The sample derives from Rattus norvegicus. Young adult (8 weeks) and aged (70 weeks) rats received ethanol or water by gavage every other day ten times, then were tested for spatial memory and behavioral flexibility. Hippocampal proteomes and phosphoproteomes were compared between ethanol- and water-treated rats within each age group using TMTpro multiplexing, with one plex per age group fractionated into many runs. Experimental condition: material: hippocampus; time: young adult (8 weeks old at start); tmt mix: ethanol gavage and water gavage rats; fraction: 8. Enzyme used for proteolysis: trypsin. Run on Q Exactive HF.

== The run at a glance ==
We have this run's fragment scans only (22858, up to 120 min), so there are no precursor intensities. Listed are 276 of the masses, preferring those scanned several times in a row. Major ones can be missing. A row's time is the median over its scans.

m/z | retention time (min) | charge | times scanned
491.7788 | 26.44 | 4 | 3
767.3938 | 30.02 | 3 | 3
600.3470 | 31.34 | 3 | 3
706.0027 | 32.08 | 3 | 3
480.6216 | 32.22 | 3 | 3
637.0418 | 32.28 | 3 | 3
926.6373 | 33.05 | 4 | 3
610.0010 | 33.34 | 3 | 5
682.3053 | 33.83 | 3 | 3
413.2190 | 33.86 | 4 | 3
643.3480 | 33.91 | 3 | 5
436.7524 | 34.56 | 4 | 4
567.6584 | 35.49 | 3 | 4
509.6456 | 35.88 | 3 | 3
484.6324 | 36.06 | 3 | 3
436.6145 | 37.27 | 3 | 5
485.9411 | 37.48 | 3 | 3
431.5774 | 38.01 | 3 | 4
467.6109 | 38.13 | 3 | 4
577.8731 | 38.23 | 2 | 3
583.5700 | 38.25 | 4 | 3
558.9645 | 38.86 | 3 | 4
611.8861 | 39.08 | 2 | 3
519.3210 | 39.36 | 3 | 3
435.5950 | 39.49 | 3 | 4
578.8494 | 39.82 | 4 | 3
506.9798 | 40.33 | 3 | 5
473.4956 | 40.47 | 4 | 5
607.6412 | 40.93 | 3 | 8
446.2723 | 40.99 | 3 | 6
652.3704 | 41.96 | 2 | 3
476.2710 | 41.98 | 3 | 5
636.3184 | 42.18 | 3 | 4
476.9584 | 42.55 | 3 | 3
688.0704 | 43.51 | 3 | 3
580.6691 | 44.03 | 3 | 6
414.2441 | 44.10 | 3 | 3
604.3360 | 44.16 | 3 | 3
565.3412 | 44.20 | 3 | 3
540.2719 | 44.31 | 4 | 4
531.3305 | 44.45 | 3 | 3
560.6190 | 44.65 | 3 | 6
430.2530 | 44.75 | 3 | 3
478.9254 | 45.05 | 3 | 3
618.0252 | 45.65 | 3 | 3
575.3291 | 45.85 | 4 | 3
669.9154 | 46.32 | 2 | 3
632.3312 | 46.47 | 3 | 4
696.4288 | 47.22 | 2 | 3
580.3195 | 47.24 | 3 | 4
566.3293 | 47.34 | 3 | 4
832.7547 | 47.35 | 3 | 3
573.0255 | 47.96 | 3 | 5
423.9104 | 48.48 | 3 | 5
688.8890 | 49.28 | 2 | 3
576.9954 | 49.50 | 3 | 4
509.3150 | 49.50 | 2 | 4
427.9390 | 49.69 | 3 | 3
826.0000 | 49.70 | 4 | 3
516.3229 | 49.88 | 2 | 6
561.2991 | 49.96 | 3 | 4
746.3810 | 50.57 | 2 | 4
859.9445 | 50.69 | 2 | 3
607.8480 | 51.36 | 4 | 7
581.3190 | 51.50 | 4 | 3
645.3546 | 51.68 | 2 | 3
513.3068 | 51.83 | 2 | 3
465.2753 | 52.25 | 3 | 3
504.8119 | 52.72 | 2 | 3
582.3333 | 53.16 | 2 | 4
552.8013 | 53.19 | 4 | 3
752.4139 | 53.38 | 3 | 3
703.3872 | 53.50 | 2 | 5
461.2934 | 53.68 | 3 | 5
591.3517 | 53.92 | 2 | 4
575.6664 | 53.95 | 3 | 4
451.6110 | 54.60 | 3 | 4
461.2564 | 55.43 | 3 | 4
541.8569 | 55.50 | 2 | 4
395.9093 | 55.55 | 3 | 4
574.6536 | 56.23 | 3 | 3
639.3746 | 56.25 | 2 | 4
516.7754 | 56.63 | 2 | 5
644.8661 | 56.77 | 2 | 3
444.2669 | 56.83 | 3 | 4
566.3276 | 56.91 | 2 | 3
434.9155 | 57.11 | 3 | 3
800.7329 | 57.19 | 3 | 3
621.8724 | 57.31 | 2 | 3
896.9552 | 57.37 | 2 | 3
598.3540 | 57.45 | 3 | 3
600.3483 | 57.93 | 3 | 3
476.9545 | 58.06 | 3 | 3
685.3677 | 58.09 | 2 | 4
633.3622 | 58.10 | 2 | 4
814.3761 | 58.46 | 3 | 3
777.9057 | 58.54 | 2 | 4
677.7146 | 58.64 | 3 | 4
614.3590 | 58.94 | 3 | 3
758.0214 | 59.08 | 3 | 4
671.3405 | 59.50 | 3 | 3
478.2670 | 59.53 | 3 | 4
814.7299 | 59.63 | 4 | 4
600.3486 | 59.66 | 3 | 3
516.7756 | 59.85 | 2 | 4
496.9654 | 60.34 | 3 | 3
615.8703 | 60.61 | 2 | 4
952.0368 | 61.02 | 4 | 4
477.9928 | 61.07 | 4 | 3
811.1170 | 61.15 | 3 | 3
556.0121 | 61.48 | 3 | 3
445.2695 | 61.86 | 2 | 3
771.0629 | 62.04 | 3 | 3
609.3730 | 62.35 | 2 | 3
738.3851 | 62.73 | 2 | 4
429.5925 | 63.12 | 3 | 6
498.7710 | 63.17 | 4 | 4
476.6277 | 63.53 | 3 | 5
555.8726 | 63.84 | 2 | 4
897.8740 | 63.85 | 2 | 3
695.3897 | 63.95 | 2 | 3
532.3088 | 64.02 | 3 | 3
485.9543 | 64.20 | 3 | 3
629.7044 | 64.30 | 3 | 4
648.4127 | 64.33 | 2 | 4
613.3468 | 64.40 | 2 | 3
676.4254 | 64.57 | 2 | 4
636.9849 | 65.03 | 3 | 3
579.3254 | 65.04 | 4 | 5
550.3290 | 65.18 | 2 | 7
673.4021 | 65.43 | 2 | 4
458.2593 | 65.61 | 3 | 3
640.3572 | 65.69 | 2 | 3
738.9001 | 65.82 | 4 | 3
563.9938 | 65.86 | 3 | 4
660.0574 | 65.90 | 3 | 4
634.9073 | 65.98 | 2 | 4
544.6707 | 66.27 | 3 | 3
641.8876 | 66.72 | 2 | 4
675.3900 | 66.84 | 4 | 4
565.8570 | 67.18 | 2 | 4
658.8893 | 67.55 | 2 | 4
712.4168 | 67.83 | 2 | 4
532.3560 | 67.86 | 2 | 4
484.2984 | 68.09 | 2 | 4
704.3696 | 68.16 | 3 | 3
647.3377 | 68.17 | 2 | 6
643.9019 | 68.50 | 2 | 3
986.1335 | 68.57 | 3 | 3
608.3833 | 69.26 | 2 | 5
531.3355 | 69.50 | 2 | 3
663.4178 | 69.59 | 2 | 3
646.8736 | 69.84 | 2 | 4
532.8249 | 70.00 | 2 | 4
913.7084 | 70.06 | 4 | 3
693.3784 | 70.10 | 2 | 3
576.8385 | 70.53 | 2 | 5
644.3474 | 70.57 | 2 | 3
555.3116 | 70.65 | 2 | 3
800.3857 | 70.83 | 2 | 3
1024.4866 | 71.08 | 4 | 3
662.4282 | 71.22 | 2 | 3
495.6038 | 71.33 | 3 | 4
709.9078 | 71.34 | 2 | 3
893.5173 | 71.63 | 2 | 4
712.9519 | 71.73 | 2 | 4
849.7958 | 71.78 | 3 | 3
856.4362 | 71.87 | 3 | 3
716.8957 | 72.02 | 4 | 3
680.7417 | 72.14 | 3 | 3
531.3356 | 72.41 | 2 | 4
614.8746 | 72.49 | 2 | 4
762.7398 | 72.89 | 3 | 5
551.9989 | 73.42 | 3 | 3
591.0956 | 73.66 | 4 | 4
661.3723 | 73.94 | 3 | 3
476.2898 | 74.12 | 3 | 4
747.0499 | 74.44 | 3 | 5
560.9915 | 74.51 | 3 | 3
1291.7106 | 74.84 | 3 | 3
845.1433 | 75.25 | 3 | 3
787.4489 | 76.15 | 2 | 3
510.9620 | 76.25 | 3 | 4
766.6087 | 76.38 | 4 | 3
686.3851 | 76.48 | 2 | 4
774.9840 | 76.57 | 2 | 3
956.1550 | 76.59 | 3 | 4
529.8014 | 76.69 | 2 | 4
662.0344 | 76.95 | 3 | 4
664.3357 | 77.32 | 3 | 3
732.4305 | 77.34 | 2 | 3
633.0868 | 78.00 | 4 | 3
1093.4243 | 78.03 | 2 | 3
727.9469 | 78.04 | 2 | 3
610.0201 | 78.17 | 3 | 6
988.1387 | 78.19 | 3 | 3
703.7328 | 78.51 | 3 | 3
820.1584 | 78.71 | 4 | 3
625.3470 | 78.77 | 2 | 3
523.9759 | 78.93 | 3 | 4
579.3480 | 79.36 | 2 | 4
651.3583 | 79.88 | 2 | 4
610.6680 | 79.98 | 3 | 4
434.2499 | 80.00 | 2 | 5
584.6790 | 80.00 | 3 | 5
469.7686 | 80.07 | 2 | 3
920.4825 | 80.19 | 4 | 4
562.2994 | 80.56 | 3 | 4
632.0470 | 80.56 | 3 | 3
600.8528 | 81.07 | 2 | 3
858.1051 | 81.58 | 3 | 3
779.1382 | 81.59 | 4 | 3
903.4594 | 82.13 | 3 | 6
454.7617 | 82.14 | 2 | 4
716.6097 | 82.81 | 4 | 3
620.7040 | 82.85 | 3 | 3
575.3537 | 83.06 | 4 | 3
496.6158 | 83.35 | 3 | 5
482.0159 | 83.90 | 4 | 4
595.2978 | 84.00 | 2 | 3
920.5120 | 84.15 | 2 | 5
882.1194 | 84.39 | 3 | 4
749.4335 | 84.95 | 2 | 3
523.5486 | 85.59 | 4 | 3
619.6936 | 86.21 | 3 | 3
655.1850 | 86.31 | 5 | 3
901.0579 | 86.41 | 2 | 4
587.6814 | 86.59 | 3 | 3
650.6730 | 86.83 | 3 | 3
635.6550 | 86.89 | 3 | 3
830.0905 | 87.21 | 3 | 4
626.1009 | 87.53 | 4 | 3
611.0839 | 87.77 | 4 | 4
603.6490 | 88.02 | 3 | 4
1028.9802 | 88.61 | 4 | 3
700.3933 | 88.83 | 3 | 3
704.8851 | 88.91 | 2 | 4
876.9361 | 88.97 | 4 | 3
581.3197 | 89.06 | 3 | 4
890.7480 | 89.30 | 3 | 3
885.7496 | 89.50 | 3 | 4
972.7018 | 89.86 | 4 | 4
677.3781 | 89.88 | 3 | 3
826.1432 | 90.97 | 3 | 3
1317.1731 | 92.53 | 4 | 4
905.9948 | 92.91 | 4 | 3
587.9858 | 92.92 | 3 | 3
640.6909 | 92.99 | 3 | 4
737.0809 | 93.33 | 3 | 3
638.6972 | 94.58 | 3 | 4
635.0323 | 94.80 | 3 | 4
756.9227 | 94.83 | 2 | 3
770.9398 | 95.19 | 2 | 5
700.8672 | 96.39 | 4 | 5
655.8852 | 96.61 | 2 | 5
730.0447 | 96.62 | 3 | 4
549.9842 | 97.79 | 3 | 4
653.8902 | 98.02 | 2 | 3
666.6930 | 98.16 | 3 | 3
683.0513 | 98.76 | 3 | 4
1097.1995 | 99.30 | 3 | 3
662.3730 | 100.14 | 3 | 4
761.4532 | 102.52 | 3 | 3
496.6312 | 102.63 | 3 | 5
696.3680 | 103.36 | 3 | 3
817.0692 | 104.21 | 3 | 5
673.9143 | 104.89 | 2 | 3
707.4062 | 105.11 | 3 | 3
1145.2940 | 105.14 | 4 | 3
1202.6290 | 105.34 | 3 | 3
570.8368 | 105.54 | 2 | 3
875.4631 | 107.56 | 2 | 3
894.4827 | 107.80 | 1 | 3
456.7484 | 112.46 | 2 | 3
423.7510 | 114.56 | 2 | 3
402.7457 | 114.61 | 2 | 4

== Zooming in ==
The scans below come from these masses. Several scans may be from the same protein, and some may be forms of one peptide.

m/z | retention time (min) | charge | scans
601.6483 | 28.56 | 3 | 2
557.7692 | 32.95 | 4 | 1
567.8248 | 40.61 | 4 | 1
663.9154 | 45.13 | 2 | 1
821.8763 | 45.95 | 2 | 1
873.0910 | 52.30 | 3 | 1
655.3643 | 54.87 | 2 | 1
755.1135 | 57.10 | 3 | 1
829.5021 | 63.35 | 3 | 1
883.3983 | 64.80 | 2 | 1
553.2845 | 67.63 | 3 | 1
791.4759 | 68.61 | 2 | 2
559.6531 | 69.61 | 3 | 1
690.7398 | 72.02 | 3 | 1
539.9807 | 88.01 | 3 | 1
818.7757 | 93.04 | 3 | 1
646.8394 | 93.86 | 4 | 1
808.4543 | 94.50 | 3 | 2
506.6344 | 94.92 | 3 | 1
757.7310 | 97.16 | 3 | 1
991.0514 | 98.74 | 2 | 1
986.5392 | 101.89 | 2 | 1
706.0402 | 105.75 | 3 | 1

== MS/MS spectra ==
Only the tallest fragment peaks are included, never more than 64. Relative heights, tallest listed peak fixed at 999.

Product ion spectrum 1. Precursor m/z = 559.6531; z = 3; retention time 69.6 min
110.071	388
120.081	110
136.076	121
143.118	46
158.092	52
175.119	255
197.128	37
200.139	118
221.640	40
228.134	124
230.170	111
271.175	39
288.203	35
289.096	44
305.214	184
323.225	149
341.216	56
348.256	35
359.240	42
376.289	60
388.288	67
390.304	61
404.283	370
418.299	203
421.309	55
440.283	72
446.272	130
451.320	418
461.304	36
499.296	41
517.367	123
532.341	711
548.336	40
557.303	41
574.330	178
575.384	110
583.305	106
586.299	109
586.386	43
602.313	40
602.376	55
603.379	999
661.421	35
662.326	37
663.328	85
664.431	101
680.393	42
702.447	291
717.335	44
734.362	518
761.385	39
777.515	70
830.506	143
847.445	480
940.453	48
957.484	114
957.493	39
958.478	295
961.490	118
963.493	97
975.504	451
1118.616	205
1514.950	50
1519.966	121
ID: [TMTpro]-VQAVQLC[Carbamidomethyl]QSALR
Chance of being right: 0.99
From: Spectrin repeat containing nuclear envelope protein 1 (Syne1, A0ABK0LEP2)
Ions assigned: 158.09: y1-NH3, 175.12: y1, 200.14: internal-VQ-CO, 228.13: internal-VQ, 271.18: y2-NH3, 288.20: y2, 289.10: internal-C[Carbamidomethyl]Q, 305.21: cleaved tag, 341.22: internal-VQL, 359.24: y3, 376.29: a1, 404.28: b1, 446.27: y4, 532.34: b2, 557.30: y5-NH3, 574.33: y5, 575.38: a3, 603.38: b3, 702.45: b4, 717.34: y6-NH3, 734.36: y6, 830.51: b5, 847.45: y7, 957.49: y8-H2O, 958.48: y8-NH3, 975.50: y8

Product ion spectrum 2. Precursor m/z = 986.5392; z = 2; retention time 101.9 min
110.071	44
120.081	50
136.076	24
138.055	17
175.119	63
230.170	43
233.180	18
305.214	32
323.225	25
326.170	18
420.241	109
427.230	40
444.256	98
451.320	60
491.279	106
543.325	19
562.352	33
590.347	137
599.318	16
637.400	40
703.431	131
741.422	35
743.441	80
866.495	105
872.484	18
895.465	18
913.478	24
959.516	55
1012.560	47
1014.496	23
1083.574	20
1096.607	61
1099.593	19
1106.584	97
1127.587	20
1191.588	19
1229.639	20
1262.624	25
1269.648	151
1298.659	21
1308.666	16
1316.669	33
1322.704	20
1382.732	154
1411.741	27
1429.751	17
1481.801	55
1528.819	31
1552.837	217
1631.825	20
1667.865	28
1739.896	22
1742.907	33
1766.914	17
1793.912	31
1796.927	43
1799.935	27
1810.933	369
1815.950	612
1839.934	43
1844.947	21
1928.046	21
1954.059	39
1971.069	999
ID: [TMTpro]-DAVLYFSESLVPTAR
Chance of being right: 0.99
From: Stalled ribosome sensor GCN1 (Gcn1, F1LRI5)
Ions assigned: 120.08: imm. F, 136.08: imm. Y, 175.12: y1, 305.21: cleaved tag, 420.24: b1, 427.23: y4-NH3, 444.26: y4, 491.28: b2, 543.33: y5, 562.35: a3, 590.35: b3, 703.43: b4, 743.44: y7, 866.50: b5, 872.48: y8, 959.52: y9, 1106.58: y10, 1229.64: b8, 1269.65: y11, 1298.66: b9-H2O, 1316.67: b9, 1382.73: y12, 1411.74: b10-H2O, 1429.75: b10, 1481.80: y13, 1528.82: b11, 1552.84: y14

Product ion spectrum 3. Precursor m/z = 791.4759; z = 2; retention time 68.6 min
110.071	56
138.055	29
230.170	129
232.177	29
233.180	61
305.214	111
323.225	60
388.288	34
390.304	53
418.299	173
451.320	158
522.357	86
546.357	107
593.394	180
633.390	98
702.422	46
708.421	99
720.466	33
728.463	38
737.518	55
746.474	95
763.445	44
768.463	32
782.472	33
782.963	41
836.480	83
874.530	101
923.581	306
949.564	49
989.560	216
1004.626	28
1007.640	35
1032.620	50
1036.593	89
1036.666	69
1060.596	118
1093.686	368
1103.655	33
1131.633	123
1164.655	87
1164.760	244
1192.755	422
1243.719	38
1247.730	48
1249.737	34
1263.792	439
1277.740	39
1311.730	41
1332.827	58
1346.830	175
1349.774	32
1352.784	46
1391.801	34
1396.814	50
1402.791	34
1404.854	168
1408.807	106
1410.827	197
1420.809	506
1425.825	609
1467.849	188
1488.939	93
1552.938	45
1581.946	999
ID: [TMTpro]-LQSLQDAAK[TMTpro]
Chance of being right: 0.99
From: Spectrin repeat containing nuclear envelope protein 1 (Syne1, A0ABK0LEP2)
Ions assigned: 305.21: cleaved tag, 390.30: a1, 418.30: b1, 451.32: y1, 522.36: y2, 546.36: b2, 593.39: y3, 633.39: b3, 708.42: y4, 728.46: b4-H2O, 746.47: b4, 782.47: parent-H2O 2+, 782.96: parent-NH3 2+, 836.48: y5, 874.53: b5, 949.56: y6, 989.56: b6, 1036.59: y7, 1060.60: b7, 1131.63: b8, 1164.66: y8, 1581.95: parent

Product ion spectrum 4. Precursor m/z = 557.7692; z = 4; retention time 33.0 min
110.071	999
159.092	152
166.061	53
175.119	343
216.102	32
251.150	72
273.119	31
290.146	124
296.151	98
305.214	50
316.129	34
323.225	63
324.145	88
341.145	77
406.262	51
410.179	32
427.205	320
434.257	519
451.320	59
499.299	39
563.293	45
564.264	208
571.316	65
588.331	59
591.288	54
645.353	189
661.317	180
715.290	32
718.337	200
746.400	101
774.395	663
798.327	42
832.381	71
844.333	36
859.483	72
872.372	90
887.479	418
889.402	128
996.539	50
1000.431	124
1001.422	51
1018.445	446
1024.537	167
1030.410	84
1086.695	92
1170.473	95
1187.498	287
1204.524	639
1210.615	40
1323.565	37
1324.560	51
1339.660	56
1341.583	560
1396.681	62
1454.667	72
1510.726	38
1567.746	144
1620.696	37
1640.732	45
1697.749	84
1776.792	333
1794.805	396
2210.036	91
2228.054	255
ID: [TMTpro]-EPGGELHWEGNGPHHDR
Chance of being right: 0.99
From: Laforin (Epm2a, Q91XQ2)
Ions assigned: 110.07: imm. H, 159.09: imm. W, 175.12: y1, 251.15: internal-LH, 273.12: y2-NH3, 290.15: y2, 296.15: internal-HW-CO, 305.21: cleaved tag, 316.13: internal-WE, 324.15: internal-HW, 341.15: internal-PGGE, 406.26: a1, 410.18: y3-NH3, 427.21: y3, 434.26: b1, 564.26: y4, 588.33: b3, 591.29: internal-PGGELH, 645.35: b4, 661.32: y5, 718.34: y6, 746.40: a5, 774.40: b5, 832.38: y7, 859.48: a6, 872.37: y8-NH3, 887.48: b6, 889.40: y8, 996.54: a7, 1000.43: y9-H2O, 1001.42: y9-NH3, 1018.45: y9, 1024.54: b7, 1187.50: y10-NH3, 1204.52: y10, 1210.62: b8, 1323.57: y11-H2O, 1324.56: y11-NH3, 1339.66: b9, 1341.58: y11, 1396.68: b10, 1454.67: y12, 1510.73: b11, 1567.75: b12, 1640.73: y14, 1697.75: y15, 1776.79: y16-H2O, 1794.81: y16, 2228.05: parent

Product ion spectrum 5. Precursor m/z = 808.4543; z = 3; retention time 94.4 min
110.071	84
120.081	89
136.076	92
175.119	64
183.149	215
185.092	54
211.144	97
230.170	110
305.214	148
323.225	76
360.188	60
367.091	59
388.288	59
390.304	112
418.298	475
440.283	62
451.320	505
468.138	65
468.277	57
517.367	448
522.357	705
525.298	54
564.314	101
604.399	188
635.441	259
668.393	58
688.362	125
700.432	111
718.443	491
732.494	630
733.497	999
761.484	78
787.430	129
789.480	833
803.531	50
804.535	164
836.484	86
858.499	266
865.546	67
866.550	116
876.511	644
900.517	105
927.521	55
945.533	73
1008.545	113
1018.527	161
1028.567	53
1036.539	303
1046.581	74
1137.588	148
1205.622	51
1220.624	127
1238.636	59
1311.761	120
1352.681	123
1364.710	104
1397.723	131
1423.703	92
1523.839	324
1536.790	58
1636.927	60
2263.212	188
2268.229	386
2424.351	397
ID: [TMTpro]-YGYVLPDVTK[TMTpro]DELFR
Chance of being right: 0.90
From: Large ribosomal subunit protein uL15m (Mrpl15, A6JFJ5)
Ions assigned: 120.08: imm. F, 136.08: imm. Y, 175.12: y1, 305.21: cleaved tag, 440.28: a1, 468.28: b1, 525.30: b2, 564.31: y4, 688.36: b3, 787.43: b4, 900.52: b5, 1311.76: y8, 1523.84: y10, 1636.93: y11

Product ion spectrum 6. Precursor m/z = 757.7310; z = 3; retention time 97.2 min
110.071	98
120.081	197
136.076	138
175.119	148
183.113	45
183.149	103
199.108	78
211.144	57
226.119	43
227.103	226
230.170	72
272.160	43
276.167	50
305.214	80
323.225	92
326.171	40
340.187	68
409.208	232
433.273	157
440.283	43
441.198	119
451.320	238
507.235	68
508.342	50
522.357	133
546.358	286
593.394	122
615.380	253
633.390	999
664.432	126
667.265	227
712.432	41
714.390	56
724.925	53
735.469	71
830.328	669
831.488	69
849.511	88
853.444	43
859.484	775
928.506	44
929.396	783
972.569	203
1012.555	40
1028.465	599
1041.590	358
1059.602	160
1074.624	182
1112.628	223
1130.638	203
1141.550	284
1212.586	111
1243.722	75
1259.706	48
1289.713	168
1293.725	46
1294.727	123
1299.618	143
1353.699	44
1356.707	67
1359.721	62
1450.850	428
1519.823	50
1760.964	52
ID: [TMTpro]-QISPELSALVVYC[Carbamidomethyl]C[Carbamidomethyl]ATR
Chance of being right: 0.99
From: Phosphoinositide phospholipase C (Plcd3, A0ABK0LMR7)
Ions assigned: 136.08: imm. Y, 175.12: y1, 199.11: internal-PE-CO, 227.10: internal-PE, 272.16: internal-LSA, 276.17: y2, 305.21: cleaved tag, 340.19: internal-PEL, 433.27: b1, 507.24: y4, 546.36: b2, 615.38: b3-H2O, 633.39: b3, 667.27: y5, 712.43: b4-H2O, 830.33: y6, 831.49: a5, 859.48: b5, 929.40: y7, 972.57: b6, 1028.47: y8, 1041.59: b7-H2O, 1059.60: b7, 1112.63: b8-H2O, 1130.64: b8, 1141.55: y9, 1212.59: y10, 1243.72: b9, 1299.62: y11

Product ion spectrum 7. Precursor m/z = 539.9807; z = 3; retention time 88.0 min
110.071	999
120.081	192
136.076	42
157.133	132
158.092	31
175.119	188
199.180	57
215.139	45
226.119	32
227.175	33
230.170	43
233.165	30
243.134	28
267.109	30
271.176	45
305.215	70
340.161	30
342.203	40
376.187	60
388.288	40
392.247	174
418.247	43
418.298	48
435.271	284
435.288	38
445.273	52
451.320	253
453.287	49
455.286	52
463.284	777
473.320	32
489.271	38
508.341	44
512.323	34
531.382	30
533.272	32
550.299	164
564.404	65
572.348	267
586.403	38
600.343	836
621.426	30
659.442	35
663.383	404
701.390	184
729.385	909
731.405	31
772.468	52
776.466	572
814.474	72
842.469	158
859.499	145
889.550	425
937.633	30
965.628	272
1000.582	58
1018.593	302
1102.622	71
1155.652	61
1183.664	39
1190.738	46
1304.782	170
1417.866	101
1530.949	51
ID: [TMTpro]-SAHEIILDFIR
Chance of being right: 0.99
From: Spire-type actin nucleation factor 1 (Spire1, A0A0G2JZR0)
Ions assigned: 110.07: imm. H, 120.08: imm. F, 158.09: y1-NH3, 175.12: y1, 199.18: internal-II-CO, 215.14: internal-EI-CO, 227.18: internal-II, 243.13: internal-EI, 267.11: internal-HE, 271.18: y2-NH3, 305.22: cleaved tag, 342.20: internal-ILD, 376.19: internal-LDF, 392.25: b1, 418.25: y3-NH3, 435.27: y3, 435.29: a2, 455.29: internal-IILD, 463.28: b2, 489.27: internal-ILDF, 533.27: y4-NH3, 550.30: y4, 572.35: a3, 600.34: b3, 663.38: y5, 701.39: a4, 729.39: b4, 776.47: y6, 814.47: a5, 842.47: b5, 889.55: y7, 1000.58: y8-H2O, 1018.59: y8, 1155.65: y9, 1183.66: b8

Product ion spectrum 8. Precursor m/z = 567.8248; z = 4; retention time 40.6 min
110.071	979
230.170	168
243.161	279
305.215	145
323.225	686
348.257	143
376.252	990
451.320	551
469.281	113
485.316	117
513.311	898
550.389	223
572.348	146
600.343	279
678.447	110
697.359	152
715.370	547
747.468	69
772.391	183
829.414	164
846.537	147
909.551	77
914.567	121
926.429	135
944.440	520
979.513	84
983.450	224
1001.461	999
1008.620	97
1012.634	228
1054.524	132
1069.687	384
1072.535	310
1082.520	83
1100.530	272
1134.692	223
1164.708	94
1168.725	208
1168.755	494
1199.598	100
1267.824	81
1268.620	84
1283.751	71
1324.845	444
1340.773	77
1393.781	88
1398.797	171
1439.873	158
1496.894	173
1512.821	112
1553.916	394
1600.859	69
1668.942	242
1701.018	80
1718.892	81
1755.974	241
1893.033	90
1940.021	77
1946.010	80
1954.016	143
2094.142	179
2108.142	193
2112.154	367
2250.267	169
ID: no confident match

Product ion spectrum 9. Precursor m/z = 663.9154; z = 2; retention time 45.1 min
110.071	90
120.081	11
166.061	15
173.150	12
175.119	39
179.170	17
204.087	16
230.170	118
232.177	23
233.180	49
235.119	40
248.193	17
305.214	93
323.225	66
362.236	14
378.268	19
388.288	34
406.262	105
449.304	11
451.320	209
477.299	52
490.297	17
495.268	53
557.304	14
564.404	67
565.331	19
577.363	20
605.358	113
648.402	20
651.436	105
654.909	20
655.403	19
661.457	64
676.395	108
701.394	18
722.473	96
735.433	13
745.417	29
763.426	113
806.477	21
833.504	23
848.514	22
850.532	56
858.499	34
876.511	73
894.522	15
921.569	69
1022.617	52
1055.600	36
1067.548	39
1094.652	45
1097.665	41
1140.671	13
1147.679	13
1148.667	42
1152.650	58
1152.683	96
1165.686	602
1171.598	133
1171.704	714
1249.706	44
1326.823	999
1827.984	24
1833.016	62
ID: [TMTpro]-TAQASLK[TMTpro]
Chance of being right: 0.99
From: Spectrin repeat containing nuclear envelope protein 1 (Syne1, A0ABK0LEP2)
Ions assigned: 305.21: cleaved tag, 378.27: a1, 406.26: b1, 449.30: a2, 451.32: y1, 477.30: b2, 564.40: y2, 577.36: a3, 605.36: b3, 648.40: a4, 651.44: y3, 654.91: parent-H2O 2+, 655.40: parent-NH3 2+, 676.40: b4, 722.47: y4, 735.43: a5, 745.42: b5-H2O, 763.43: b5, 833.50: y5-NH3, 848.51: a6, 850.53: y5, 858.50: b6-H2O, 876.51: b6, 921.57: y6, 1326.82: parent

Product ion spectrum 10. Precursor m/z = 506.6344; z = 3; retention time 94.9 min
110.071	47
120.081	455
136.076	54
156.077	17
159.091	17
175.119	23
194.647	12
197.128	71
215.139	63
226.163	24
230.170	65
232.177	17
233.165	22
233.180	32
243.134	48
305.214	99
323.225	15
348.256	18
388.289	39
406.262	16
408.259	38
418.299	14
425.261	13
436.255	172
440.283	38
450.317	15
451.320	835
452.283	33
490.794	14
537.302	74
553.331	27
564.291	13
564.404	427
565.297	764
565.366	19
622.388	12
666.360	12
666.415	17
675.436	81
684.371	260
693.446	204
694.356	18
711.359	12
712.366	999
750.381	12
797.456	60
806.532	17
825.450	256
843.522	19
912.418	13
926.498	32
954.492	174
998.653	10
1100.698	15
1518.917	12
ID: [TMTpro]-MEFLELK[TMTpro]
Chance of being right: 0.99
From: Spectrin repeat containing nuclear envelope protein 1 (Syne1, A0ABK0LEP2)
Ions assigned: 120.08: imm. F, 215.14: internal-LE-CO, 226.16: y1 2+, 243.13: internal-LE, 305.21: cleaved tag, 408.26: a1, 436.26: b1, 451.32: y1, 537.30: a2, 564.40: y2, 565.30: b2, 675.44: y3-H2O, 684.37: a3, 693.45: y3, 694.36: b3-H2O, 712.37: b3, 797.46: a4, 806.53: y4, 825.45: b4, 926.50: a5, 954.49: b5

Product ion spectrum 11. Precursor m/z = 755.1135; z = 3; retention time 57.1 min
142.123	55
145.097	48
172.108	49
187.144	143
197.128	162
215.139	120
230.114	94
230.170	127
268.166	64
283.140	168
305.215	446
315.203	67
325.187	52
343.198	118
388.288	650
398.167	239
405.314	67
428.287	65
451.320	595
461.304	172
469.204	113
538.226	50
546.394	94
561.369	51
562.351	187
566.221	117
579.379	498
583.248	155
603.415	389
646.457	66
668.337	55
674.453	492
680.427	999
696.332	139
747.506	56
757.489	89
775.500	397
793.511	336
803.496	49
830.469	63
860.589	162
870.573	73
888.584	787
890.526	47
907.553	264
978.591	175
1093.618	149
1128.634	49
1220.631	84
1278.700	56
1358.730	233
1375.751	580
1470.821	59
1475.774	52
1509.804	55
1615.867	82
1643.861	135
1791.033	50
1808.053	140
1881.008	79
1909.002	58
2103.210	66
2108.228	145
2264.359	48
ID: LTAGLK[TMTpro]PGQDANLTQK[TMTpro]
Chance of being right: 0.99
From: Trafficking protein particle complex subunit 11 (Trappc11, D3ZHI8)
Ions assigned: 187.14: a2, 197.13: b2-H2O, 215.14: b2, 230.11: internal-TQ, 268.17: b3-H2O, 283.14: internal-PGQ, 305.22: cleaved tag, 315.20: a4, 325.19: b4-H2O, 343.20: b4, 398.17: internal-PGQD, 451.32: y1, 469.20: internal-PGQDA, 546.39: internal-LK[TMTpro], 561.37: y2-H2O, 562.35: y2-NH3, 579.38: y2, 583.25: internal-PGQDAN, 603.42: internal-GLK[TMTpro], 674.45: internal-AGLK[TMTpro], 680.43: y3, 775.50: y4-H2O, 793.51: y4, 860.59: a6, 870.57: b6-H2O, 888.58: b6, 890.53: y5-NH3, 907.55: y5, 978.59: y6, 1093.62: y7, 1278.70: y9, 1358.73: y10-NH3, 1375.75: y10, 1470.82: b12, 1791.03: y11-NH3, 1808.05: y11

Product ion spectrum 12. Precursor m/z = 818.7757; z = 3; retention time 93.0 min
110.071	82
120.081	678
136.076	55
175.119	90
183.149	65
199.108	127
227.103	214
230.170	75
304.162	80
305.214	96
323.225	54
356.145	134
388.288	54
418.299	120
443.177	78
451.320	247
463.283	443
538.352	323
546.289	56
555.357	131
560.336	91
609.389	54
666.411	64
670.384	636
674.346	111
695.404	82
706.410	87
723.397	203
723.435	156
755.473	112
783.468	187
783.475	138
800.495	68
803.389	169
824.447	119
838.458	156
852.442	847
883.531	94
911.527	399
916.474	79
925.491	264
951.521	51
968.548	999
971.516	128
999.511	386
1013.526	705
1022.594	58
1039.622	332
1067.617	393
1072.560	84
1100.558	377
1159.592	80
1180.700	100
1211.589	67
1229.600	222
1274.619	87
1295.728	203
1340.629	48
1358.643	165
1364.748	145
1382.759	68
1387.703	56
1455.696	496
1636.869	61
ID: [TMTpro]-LHDLQGVLDSFSDGQSK[TMTpro]
Chance of being right: 0.99
From: Spectrin repeat containing nuclear envelope protein 1 (Syne1, A0ABK0LEP2)
Ions assigned: 110.07: imm. H, 120.08: imm. F, 305.21: cleaved tag, 418.30: b1, 451.32: y1, 538.35: y2, 555.36: b2, 666.41: y3, 670.38: b3, 706.41: y4-NH3, 723.44: y4, 755.47: a4, 783.47: b4, 838.46: y5, 883.53: a5, 911.53: b5, 925.49: y6, 951.52: b6-NH3, 968.55: b6, 1039.62: a7, 1067.62: b7, 1072.56: y7, 1159.59: y8, 1180.70: b8, 1274.62: y9, 1295.73: b9, 1364.75: b10-H2O, 1382.76: b10, 1387.70: y10

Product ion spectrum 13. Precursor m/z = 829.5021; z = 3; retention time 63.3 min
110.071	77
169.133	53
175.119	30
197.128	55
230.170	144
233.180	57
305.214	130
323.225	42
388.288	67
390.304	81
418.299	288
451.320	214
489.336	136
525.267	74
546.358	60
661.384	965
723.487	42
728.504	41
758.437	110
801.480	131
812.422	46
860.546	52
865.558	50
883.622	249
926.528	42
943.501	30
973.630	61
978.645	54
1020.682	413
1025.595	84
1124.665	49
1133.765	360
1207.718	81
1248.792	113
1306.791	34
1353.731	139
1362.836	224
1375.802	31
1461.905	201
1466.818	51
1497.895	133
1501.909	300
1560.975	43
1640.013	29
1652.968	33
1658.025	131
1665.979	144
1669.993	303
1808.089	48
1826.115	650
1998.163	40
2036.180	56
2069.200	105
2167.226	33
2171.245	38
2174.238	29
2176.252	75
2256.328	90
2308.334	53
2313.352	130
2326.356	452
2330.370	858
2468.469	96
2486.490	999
ID: [TMTpro]-LAGDPAPVVNDIHK[TMTpro]K[TMTpro]
Chance of being right: 0.99
From: Dystroglycan 1 (Dag1, F1M8K0)
Ions assigned: 110.07: imm. H, 169.13: internal-PV-CO, 197.13: internal-PV, 305.21: cleaved tag, 390.30: a1, 418.30: b1, 451.32: y1, 489.34: b2, 525.27: internal-PVVND, 546.36: b3, 661.38: b4, 758.44: b5, 883.62: y2, 926.53: b7, 1020.68: y3, 1025.60: b8, 1124.67: b9, 1133.77: y4, 1248.79: y5, 1353.73: b11, 1362.84: y6, 1461.91: y7, 1466.82: b12, 1560.98: y8, 1640.01: y9-H2O, 1658.03: y9, 1808.09: y11-H2O, 1826.12: y11, 1998.16: y13, 2036.18: b14, 2069.20: y14, 2486.49: parent

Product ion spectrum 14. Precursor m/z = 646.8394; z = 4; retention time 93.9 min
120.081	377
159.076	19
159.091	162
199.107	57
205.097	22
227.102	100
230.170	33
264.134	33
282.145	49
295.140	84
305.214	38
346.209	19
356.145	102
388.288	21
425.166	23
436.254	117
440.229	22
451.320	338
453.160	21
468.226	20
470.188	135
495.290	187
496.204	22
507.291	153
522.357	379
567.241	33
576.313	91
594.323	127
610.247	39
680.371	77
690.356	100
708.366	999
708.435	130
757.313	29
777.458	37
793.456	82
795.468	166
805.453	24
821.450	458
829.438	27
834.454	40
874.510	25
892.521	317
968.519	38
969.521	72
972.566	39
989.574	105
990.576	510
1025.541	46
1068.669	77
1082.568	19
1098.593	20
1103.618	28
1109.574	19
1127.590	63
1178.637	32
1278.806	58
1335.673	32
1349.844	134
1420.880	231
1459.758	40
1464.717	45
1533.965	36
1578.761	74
ID: [TMTpro]-MASNIFGTPEENPPSWAK[TMTpro]
Chance of being right: 0.99
From: Jupiter microtubule associated homolog 1 (Jpt1, Q6AXU6)
Ions assigned: 120.08: imm. F, 159.08: internal-AS, 159.09: imm. W, 199.11: internal-TP, 205.10: internal-FG, 227.10: internal-PE, 264.13: internal-PPS-H2O, 282.15: internal-PPS, 305.21: cleaved tag, 346.21: y3-NH3 2+, 356.15: internal-PEE, 436.25: b1, 451.32: y1, 468.23: internal-PPSW, 470.19: internal-PEEN, 495.29: y6 2+, 507.29: b2, 522.36: y2, 567.24: internal-PEENP, 576.31: b3-H2O, 594.32: b3, 680.37: a4, 690.36: b4-H2O, 708.37: b4, 708.44: y3, 777.46: y4-H2O, 793.46: a5, 795.47: y4, 821.45: b5, 874.51: y5-H2O, 892.52: y5, 968.52: b6, 989.57: y6, 1025.54: b7, 1103.62: y7

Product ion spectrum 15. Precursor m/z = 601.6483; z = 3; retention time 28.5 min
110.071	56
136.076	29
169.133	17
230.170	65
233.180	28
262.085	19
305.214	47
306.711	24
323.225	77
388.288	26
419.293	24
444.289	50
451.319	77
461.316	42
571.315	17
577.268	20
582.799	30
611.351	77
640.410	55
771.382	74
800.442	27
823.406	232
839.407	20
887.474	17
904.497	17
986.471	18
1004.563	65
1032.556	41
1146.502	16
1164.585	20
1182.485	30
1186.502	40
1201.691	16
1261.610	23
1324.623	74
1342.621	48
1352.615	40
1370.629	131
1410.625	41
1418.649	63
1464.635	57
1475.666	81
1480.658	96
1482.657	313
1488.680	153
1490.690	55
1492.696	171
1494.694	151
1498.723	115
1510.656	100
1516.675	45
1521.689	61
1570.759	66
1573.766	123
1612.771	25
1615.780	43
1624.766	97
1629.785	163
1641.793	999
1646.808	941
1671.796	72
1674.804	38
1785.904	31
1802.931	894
ID: [TMTpro]-RPVC[Carbamidomethyl]SQC[Carbamidomethyl]C[Carbamidomethyl]K[TMTpro]
Chance of being right: 0.90
From: Spire-type actin nucleation factor 1 (Spire1, A0A0G2JZR0)
Ions assigned: 305.21: cleaved tag, 451.32: y1, 461.32: b1, 611.35: y2, 640.41: b3-NH3, 771.38: y3, 800.44: b4-NH3, 887.47: b5-NH3, 904.50: b5, 986.47: y5, 1004.56: a6, 1032.56: b6, 1146.50: y6, 1324.62: y8-H2O, 1342.62: y8, 1352.62: b8, 1802.93: parent

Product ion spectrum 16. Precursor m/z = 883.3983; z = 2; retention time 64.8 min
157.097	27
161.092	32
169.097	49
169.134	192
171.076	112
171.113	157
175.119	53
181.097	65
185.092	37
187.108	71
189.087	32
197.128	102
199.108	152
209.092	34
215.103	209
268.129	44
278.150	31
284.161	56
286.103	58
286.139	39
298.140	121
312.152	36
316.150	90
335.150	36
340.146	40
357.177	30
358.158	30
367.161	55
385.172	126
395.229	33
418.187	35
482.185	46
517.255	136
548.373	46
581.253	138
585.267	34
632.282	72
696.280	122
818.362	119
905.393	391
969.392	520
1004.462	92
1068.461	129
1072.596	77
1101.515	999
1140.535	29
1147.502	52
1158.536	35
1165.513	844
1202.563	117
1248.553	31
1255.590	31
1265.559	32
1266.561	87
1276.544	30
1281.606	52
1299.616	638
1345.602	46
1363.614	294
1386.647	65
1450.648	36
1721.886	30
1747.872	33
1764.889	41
ID: VDTSPTPVSWDVM[Oxidation]C[Carbamidomethyl]R
Chance of being right: 0.99
From: NADH dehydrogenase [ubiquinone] 1 beta subcomplex subunit 8, mitochondrial (Ndufb8, B2RYS8)
Ions assigned: 157.10: internal-SP-CO, 161.09: internal-TS-CO, 169.13: internal-PV-CO, 171.08: internal-TS-H2O, 171.11: internal-PT-CO, 175.12: y1, 181.10: internal-PT-H2O, 185.09: internal-SP, 187.11: a2, 189.09: internal-TS, 197.13: internal-PV, 199.11: internal-PT, 215.10: b2, 268.13: internal-TSP-H2O, 284.16: internal-PVS, 286.14: internal-TSP, 298.14: b3-H2O, 316.15: b3, 335.15: y2, 385.17: b4-H2O, 395.23: internal-PTPV, 418.19: y3-CH4SO, 482.19: y3, 517.26: y4-CH4SO, 581.25: y4, 585.27: internal-PVSWD, 632.28: y5-CH4SO, 696.28: y5, 818.36: y6-CH4SO, 905.39: y7-CH4SO, 969.39: y7, 1004.46: y8-CH4SO, 1068.46: y8, 1101.52: y9-CH4SO, 1147.50: y9-H2O, 1165.51: y9, 1202.56: y10-CH4SO, 1248.55: y10-H2O, 1266.56: y10, 1299.62: y11-CH4SO, 1345.60: y11-H2O, 1363.61: y11, 1386.65: y12-CH4SO, 1450.65: y12

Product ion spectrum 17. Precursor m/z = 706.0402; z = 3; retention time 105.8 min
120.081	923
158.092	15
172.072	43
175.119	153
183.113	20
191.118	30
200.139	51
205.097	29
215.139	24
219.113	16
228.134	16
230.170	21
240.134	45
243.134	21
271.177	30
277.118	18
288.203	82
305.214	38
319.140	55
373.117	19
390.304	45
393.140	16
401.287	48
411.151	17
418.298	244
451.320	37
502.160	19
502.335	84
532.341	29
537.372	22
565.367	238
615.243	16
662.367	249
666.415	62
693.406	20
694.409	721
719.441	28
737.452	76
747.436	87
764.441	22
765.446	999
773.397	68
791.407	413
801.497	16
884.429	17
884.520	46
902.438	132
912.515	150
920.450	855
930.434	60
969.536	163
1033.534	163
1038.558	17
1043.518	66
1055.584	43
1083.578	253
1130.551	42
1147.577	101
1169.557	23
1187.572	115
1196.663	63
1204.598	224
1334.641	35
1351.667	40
ID: [TMTpro]-LFEAFGNIEEC[Carbamidomethyl]TILR
Chance of being right: 0.99
From: CUGBP Elav-like family member 4 (Celf4, A0A8I5ZKE7)
Ions assigned: 120.08: imm. F, 158.09: y1-NH3, 172.07: internal-GN, 175.12: y1, 191.12: internal-AF-CO, 200.14: internal-NI-CO, 205.10: internal-FG, 215.14: internal-TI, 219.11: internal-AF, 228.13: internal-NI, 243.13: internal-IE, 271.18: y2-NH3, 277.12: internal-FE, 288.20: y2, 305.21: cleaved tag, 319.14: internal-FGN, 390.30: a1, 401.29: y3, 418.30: b1, 502.34: y4, 537.37: a2, 565.37: b2, 662.37: y5, 666.42: a3, 694.41: b3, 737.45: a4, 747.44: b4-H2O, 765.45: b4, 773.40: y6-H2O, 791.41: y6, 884.52: a5, 902.44: y7-H2O, 912.52: b5, 920.45: y7, 969.54: b6, 1033.53: y8, 1055.58: a7, 1083.58: b7, 1130.55: y9-NH3, 1147.58: y9, 1187.57: y10-NH3, 1196.66: b8, 1204.60: y10, 1334.64: y11-NH3, 1351.67: y11

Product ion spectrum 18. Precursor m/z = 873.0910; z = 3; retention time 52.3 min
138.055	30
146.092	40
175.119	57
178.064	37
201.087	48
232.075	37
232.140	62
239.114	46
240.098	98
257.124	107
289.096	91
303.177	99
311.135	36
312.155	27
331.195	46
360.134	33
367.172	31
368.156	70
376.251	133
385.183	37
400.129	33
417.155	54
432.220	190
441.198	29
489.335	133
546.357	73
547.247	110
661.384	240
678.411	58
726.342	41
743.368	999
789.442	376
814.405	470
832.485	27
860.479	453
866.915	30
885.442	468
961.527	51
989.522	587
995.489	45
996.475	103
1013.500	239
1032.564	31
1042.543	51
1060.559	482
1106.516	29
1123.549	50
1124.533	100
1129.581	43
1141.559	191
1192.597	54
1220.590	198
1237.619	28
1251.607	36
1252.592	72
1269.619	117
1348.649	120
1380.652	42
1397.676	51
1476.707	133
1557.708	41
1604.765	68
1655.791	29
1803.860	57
ID: [TMTpro]-ALGDQAEAC[Carbamidomethyl]QQQQAAPVDEAGR
Chance of being right: 0.99
From: Spectrin alpha chain, erythrocytic 1 (Spta1, D4A678)
Ions assigned: 175.12: y1, 201.09: internal-AE, 232.08: internal-AC[Carbamidomethyl], 232.14: y2, 257.12: internal-QQ, 289.10: internal-C[Carbamidomethyl]Q, 303.18: y3, 312.16: internal-PVD, 360.13: internal-AC[Carbamidomethyl]Q, 376.25: b1, 385.18: internal-QQQ, 417.16: internal-C[Carbamidomethyl]QQ, 432.22: y4, 441.20: internal-PVDE, 489.34: b2, 546.36: b3, 547.25: y5, 661.38: b4, 726.34: y7-NH3, 743.37: y7, 789.44: b5, 814.41: y8, 832.49: a6, 860.48: b6, 885.44: y9, 961.53: a7, 989.52: b7, 995.49: y10-H2O, 996.48: y10-NH3, 1013.50: y10, 1032.56: a8, 1042.54: b8-H2O, 1060.56: b8, 1123.55: y11-H2O, 1124.53: y11-NH3, 1141.56: y11, 1192.60: a9, 1220.59: b9, 1251.61: y12-H2O, 1252.59: y12-NH3, 1269.62: y12, 1348.65: b10, 1380.65: y13-NH3, 1397.68: y13, 1476.71: b11, 1557.71: y14, 1604.77: b12, 1803.86: b14

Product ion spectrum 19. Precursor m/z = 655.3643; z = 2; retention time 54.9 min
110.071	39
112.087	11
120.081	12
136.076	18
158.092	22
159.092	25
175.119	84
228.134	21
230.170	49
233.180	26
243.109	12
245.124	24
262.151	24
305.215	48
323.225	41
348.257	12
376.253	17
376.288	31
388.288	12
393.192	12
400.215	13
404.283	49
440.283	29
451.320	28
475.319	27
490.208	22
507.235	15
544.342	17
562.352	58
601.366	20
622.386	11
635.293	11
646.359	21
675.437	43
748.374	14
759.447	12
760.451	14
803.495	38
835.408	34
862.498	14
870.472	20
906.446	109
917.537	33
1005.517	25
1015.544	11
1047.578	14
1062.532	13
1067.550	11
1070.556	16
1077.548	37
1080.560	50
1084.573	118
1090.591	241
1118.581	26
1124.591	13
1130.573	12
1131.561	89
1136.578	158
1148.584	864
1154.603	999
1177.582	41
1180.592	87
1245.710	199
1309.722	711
ID: [TMTpro]-VASLQNMSR
Chance of being right: 0.90
From: Spectrin repeat containing nuclear envelope protein 1 (Syne1, A0ABK0LEP2)
Ions assigned: 112.09: imm. R-NH3, 158.09: y1-NH3, 175.12: y1, 245.12: y2-NH3, 262.15: y2, 305.22: cleaved tag, 376.29: a1, 393.19: y3, 404.28: b1, 475.32: b2, 490.21: y4-NH3, 507.24: y4, 544.34: b3-H2O, 562.35: b3, 635.29: y5, 646.36: parent-H2O 2+, 675.44: b4, 748.37: y6, 803.50: b5, 835.41: y7, 906.45: y8, 917.54: b6, 1118.58: b8-NH3, 1309.72: parent

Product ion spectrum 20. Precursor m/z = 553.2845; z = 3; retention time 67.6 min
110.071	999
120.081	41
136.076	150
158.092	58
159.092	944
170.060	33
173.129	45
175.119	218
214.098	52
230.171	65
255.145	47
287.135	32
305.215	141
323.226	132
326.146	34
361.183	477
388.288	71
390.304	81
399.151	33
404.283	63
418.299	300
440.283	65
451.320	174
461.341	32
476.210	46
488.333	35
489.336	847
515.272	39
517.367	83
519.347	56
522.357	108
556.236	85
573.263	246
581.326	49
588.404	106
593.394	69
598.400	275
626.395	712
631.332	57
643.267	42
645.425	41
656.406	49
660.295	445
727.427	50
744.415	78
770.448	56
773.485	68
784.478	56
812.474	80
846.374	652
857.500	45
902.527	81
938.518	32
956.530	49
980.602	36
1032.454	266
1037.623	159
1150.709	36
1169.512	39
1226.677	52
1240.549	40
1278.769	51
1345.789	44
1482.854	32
ID: [TMTpro]-IAHWWSPDGER
Chance of being right: 0.99
From: Inactive dipeptidyl peptidase 10 (Dpp10, Q6Q629)
Ions assigned: 110.07: imm. H, 158.09: y1-NH3, 159.09: imm. W, 175.12: y1, 287.14: y5 2+, 305.22: cleaved tag, 361.18: y3, 390.30: a1, 399.15: internal-PDGE, 418.30: b1, 461.34: a2, 476.21: y4, 489.34: b2, 556.24: y5-NH3, 573.26: y5, 598.40: a3, 626.40: b3, 643.27: y6-NH3, 660.30: y6, 784.48: a4, 812.47: b4, 846.37: y7, 1032.45: y8, 1169.51: y9, 1240.55: y10

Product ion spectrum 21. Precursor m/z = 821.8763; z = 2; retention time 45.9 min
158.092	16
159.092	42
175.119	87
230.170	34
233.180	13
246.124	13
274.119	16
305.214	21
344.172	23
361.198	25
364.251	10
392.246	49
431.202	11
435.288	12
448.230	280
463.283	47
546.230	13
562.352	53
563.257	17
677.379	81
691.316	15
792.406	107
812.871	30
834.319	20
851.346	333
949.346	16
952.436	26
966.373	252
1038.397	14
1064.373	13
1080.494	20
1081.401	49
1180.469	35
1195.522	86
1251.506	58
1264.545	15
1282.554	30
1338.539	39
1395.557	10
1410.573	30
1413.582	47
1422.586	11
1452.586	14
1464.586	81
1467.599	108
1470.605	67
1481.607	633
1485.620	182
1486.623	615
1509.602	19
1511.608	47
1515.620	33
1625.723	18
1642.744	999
ID: [TMTpro]-SAVDDC[Carbamidomethyl]QDSWR
Chance of being right: 0.99
From: 6-phosphogluconate dehydrogenase, decarboxylating (Pgd, P85968)
Ions assigned: 158.09: y1-NH3, 159.09: imm. W, 175.12: y1, 305.21: cleaved tag, 344.17: y2-NH3, 361.20: y2, 364.25: a1, 392.25: b1, 431.20: y3-NH3, 435.29: a2, 448.23: y3, 463.28: b2, 546.23: y4-NH3, 562.35: b3, 563.26: y4, 677.38: b4, 691.32: y5, 792.41: b5, 812.87: parent-H2O 2+, 834.32: y6-NH3, 851.35: y6, 949.35: y7-NH3, 952.44: b6, 966.37: y7, 1064.37: y8-NH3, 1080.49: b7, 1081.40: y8, 1180.47: y9, 1195.52: b8, 1251.51: y10, 1264.55: b9-H2O, 1282.55: b9, 1642.74: parent

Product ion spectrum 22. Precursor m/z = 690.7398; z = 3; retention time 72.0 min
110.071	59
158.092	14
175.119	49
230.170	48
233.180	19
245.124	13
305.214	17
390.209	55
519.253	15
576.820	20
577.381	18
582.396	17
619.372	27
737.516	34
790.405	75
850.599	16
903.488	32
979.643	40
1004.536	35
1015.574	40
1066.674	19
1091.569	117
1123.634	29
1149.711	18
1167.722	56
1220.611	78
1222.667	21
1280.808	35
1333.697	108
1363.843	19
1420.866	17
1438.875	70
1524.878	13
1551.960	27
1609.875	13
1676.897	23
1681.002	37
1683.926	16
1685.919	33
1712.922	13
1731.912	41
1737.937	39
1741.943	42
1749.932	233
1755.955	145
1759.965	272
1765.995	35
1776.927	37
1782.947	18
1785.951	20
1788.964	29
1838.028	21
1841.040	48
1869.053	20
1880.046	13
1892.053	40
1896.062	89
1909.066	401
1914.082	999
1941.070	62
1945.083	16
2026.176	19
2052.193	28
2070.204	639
ID: [TMTpro]-K[TMTpro]LESTLTGLEQSR
Chance of being right: 0.99
From: Spectrin repeat containing nuclear envelope protein 1 (Syne1, A0ABK0LEP2)
Ions assigned: 158.09: y1-NH3, 175.12: y1, 245.12: y2-NH3, 305.21: cleaved tag, 390.21: y3, 519.25: y4, 737.52: b1, 790.41: y7, 850.60: b2, 903.49: y8, 979.64: b3, 1004.54: y9, 1066.67: b4, 1091.57: y10, 1149.71: b5-H2O, 1167.72: b5, 1220.61: y11, 1280.81: b6, 1333.70: y12, 1363.84: b7-H2O, 1420.87: b8-H2O, 1438.88: b8, 1551.96: b9, 1681.00: b10, 2070.20: parent

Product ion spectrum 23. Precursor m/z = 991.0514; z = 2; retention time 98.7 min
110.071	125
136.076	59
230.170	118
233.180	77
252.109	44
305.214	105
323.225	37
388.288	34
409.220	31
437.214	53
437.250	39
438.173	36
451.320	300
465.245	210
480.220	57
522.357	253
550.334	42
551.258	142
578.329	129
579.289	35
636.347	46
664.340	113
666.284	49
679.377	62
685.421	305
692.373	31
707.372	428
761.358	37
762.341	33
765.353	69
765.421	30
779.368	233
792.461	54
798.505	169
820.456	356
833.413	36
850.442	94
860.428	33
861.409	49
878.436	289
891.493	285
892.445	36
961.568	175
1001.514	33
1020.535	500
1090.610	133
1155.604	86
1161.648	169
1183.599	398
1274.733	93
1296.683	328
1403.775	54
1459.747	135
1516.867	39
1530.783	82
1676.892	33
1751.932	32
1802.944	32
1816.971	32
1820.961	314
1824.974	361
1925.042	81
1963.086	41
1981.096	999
ID: [TMTpro]-C[Carbamidomethyl]LELAEYLYAK[TMTpro]
Chance of being right: 0.99
From: Glutamate decarboxylase 1 (Gad1, P18088)
Ions assigned: 136.08: imm. Y, 305.21: cleaved tag, 437.25: a1, 451.32: y1, 465.25: b1, 522.36: y2, 550.33: a2, 578.33: b2, 679.38: a3, 685.42: y3, 707.37: b3, 792.46: a4, 798.51: y4, 820.46: b4, 891.49: b5, 961.57: y5, 1020.54: b6, 1090.61: y6, 1155.60: a7, 1161.65: y7, 1183.60: b7, 1274.73: y8, 1296.68: b8, 1403.78: y9, 1459.75: b9, 1516.87: y10, 1530.78: b10, 1981.10: parent

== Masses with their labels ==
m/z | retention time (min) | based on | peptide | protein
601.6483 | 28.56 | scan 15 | [TMTpro]-RPVC[Carbamidomethyl]SQC[Carbamidomethyl]C[Carbamidomethyl]K[TMTpro] | Spire1
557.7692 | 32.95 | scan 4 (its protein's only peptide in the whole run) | [TMTpro]-EPGGELHWEGNGPHHDR | Epm2a (rests on one peptide)
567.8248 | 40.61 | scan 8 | unknown | -
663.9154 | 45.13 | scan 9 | [TMTpro]-TAQASLK[TMTpro] | Syne1
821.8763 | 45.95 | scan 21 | [TMTpro]-SAVDDC[Carbamidomethyl]QDSWR | Pgd
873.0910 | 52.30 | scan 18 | [TMTpro]-ALGDQAEAC[Carbamidomethyl]QQQQAAPVDEAGR | Spta1
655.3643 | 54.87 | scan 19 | [TMTpro]-VASLQNMSR | Syne1
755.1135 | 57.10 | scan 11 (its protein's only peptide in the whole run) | LTAGLK[TMTpro]PGQDANLTQK[TMTpro] | Trappc11 (rests on one peptide)
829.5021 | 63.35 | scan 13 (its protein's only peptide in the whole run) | [TMTpro]-LAGDPAPVVNDIHK[TMTpro]K[TMTpro] | Dag1 (rests on one peptide)
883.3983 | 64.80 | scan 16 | VDTSPTPVSWDVM[Oxidation]C[Carbamidomethyl]R | Ndufb8
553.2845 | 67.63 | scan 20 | [TMTpro]-IAHWWSPDGER | Dpp10
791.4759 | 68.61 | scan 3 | [TMTpro]-LQSLQDAAK[TMTpro] | Syne1
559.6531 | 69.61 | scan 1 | [TMTpro]-VQAVQLC[Carbamidomethyl]QSALR | Syne1
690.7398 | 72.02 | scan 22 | [TMTpro]-K[TMTpro]LESTLTGLEQSR | Syne1
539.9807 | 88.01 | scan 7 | [TMTpro]-SAHEIILDFIR | Spire1
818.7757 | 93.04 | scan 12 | [TMTpro]-LHDLQGVLDSFSDGQSK[TMTpro] | Syne1
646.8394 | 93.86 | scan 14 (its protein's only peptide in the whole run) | [TMTpro]-MASNIFGTPEENPPSWAK[TMTpro] | Jpt1 (rests on one peptide)
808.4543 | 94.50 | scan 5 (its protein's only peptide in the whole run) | [TMTpro]-YGYVLPDVTK[TMTpro]DELFR | Mrpl15 (rests on one peptide)
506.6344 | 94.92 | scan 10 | [TMTpro]-MEFLELK[TMTpro] | Syne1
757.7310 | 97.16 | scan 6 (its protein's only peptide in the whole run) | [TMTpro]-QISPELSALVVYC[Carbamidomethyl]C[Carbamidomethyl]ATR | Plcd3 (rests on one peptide)
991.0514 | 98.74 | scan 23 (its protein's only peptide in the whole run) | [TMTpro]-C[Carbamidomethyl]LELAEYLYAK[TMTpro] | Gad1 (rests on one peptide)
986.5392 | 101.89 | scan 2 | [TMTpro]-DAVLYFSESLVPTAR | Gcn1
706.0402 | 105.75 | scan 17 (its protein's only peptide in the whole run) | [TMTpro]-LFEAFGNIEEC[Carbamidomethyl]TILR | Celf4 (rests on one peptide)

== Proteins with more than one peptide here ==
- Scans 1, 3, 9, 10, 12, 19 and 22: 7 peptides of Spectrin repeat containing nuclear envelope protein 1 (Syne1, A0ABK0LEP2). These scans cover residues 493-499, 1304-1316, 2434-2450, 4486-4492, 5612-5620, 5674-5685 and 8632-8640 of its 8820 residues.
- Scans 7 and 15: 2 peptides of Spire-type actin nucleation factor 1 (Spire1, A0A0G2JZR0). These scans cover residues 320-330 and 658-666 of its 798 residues.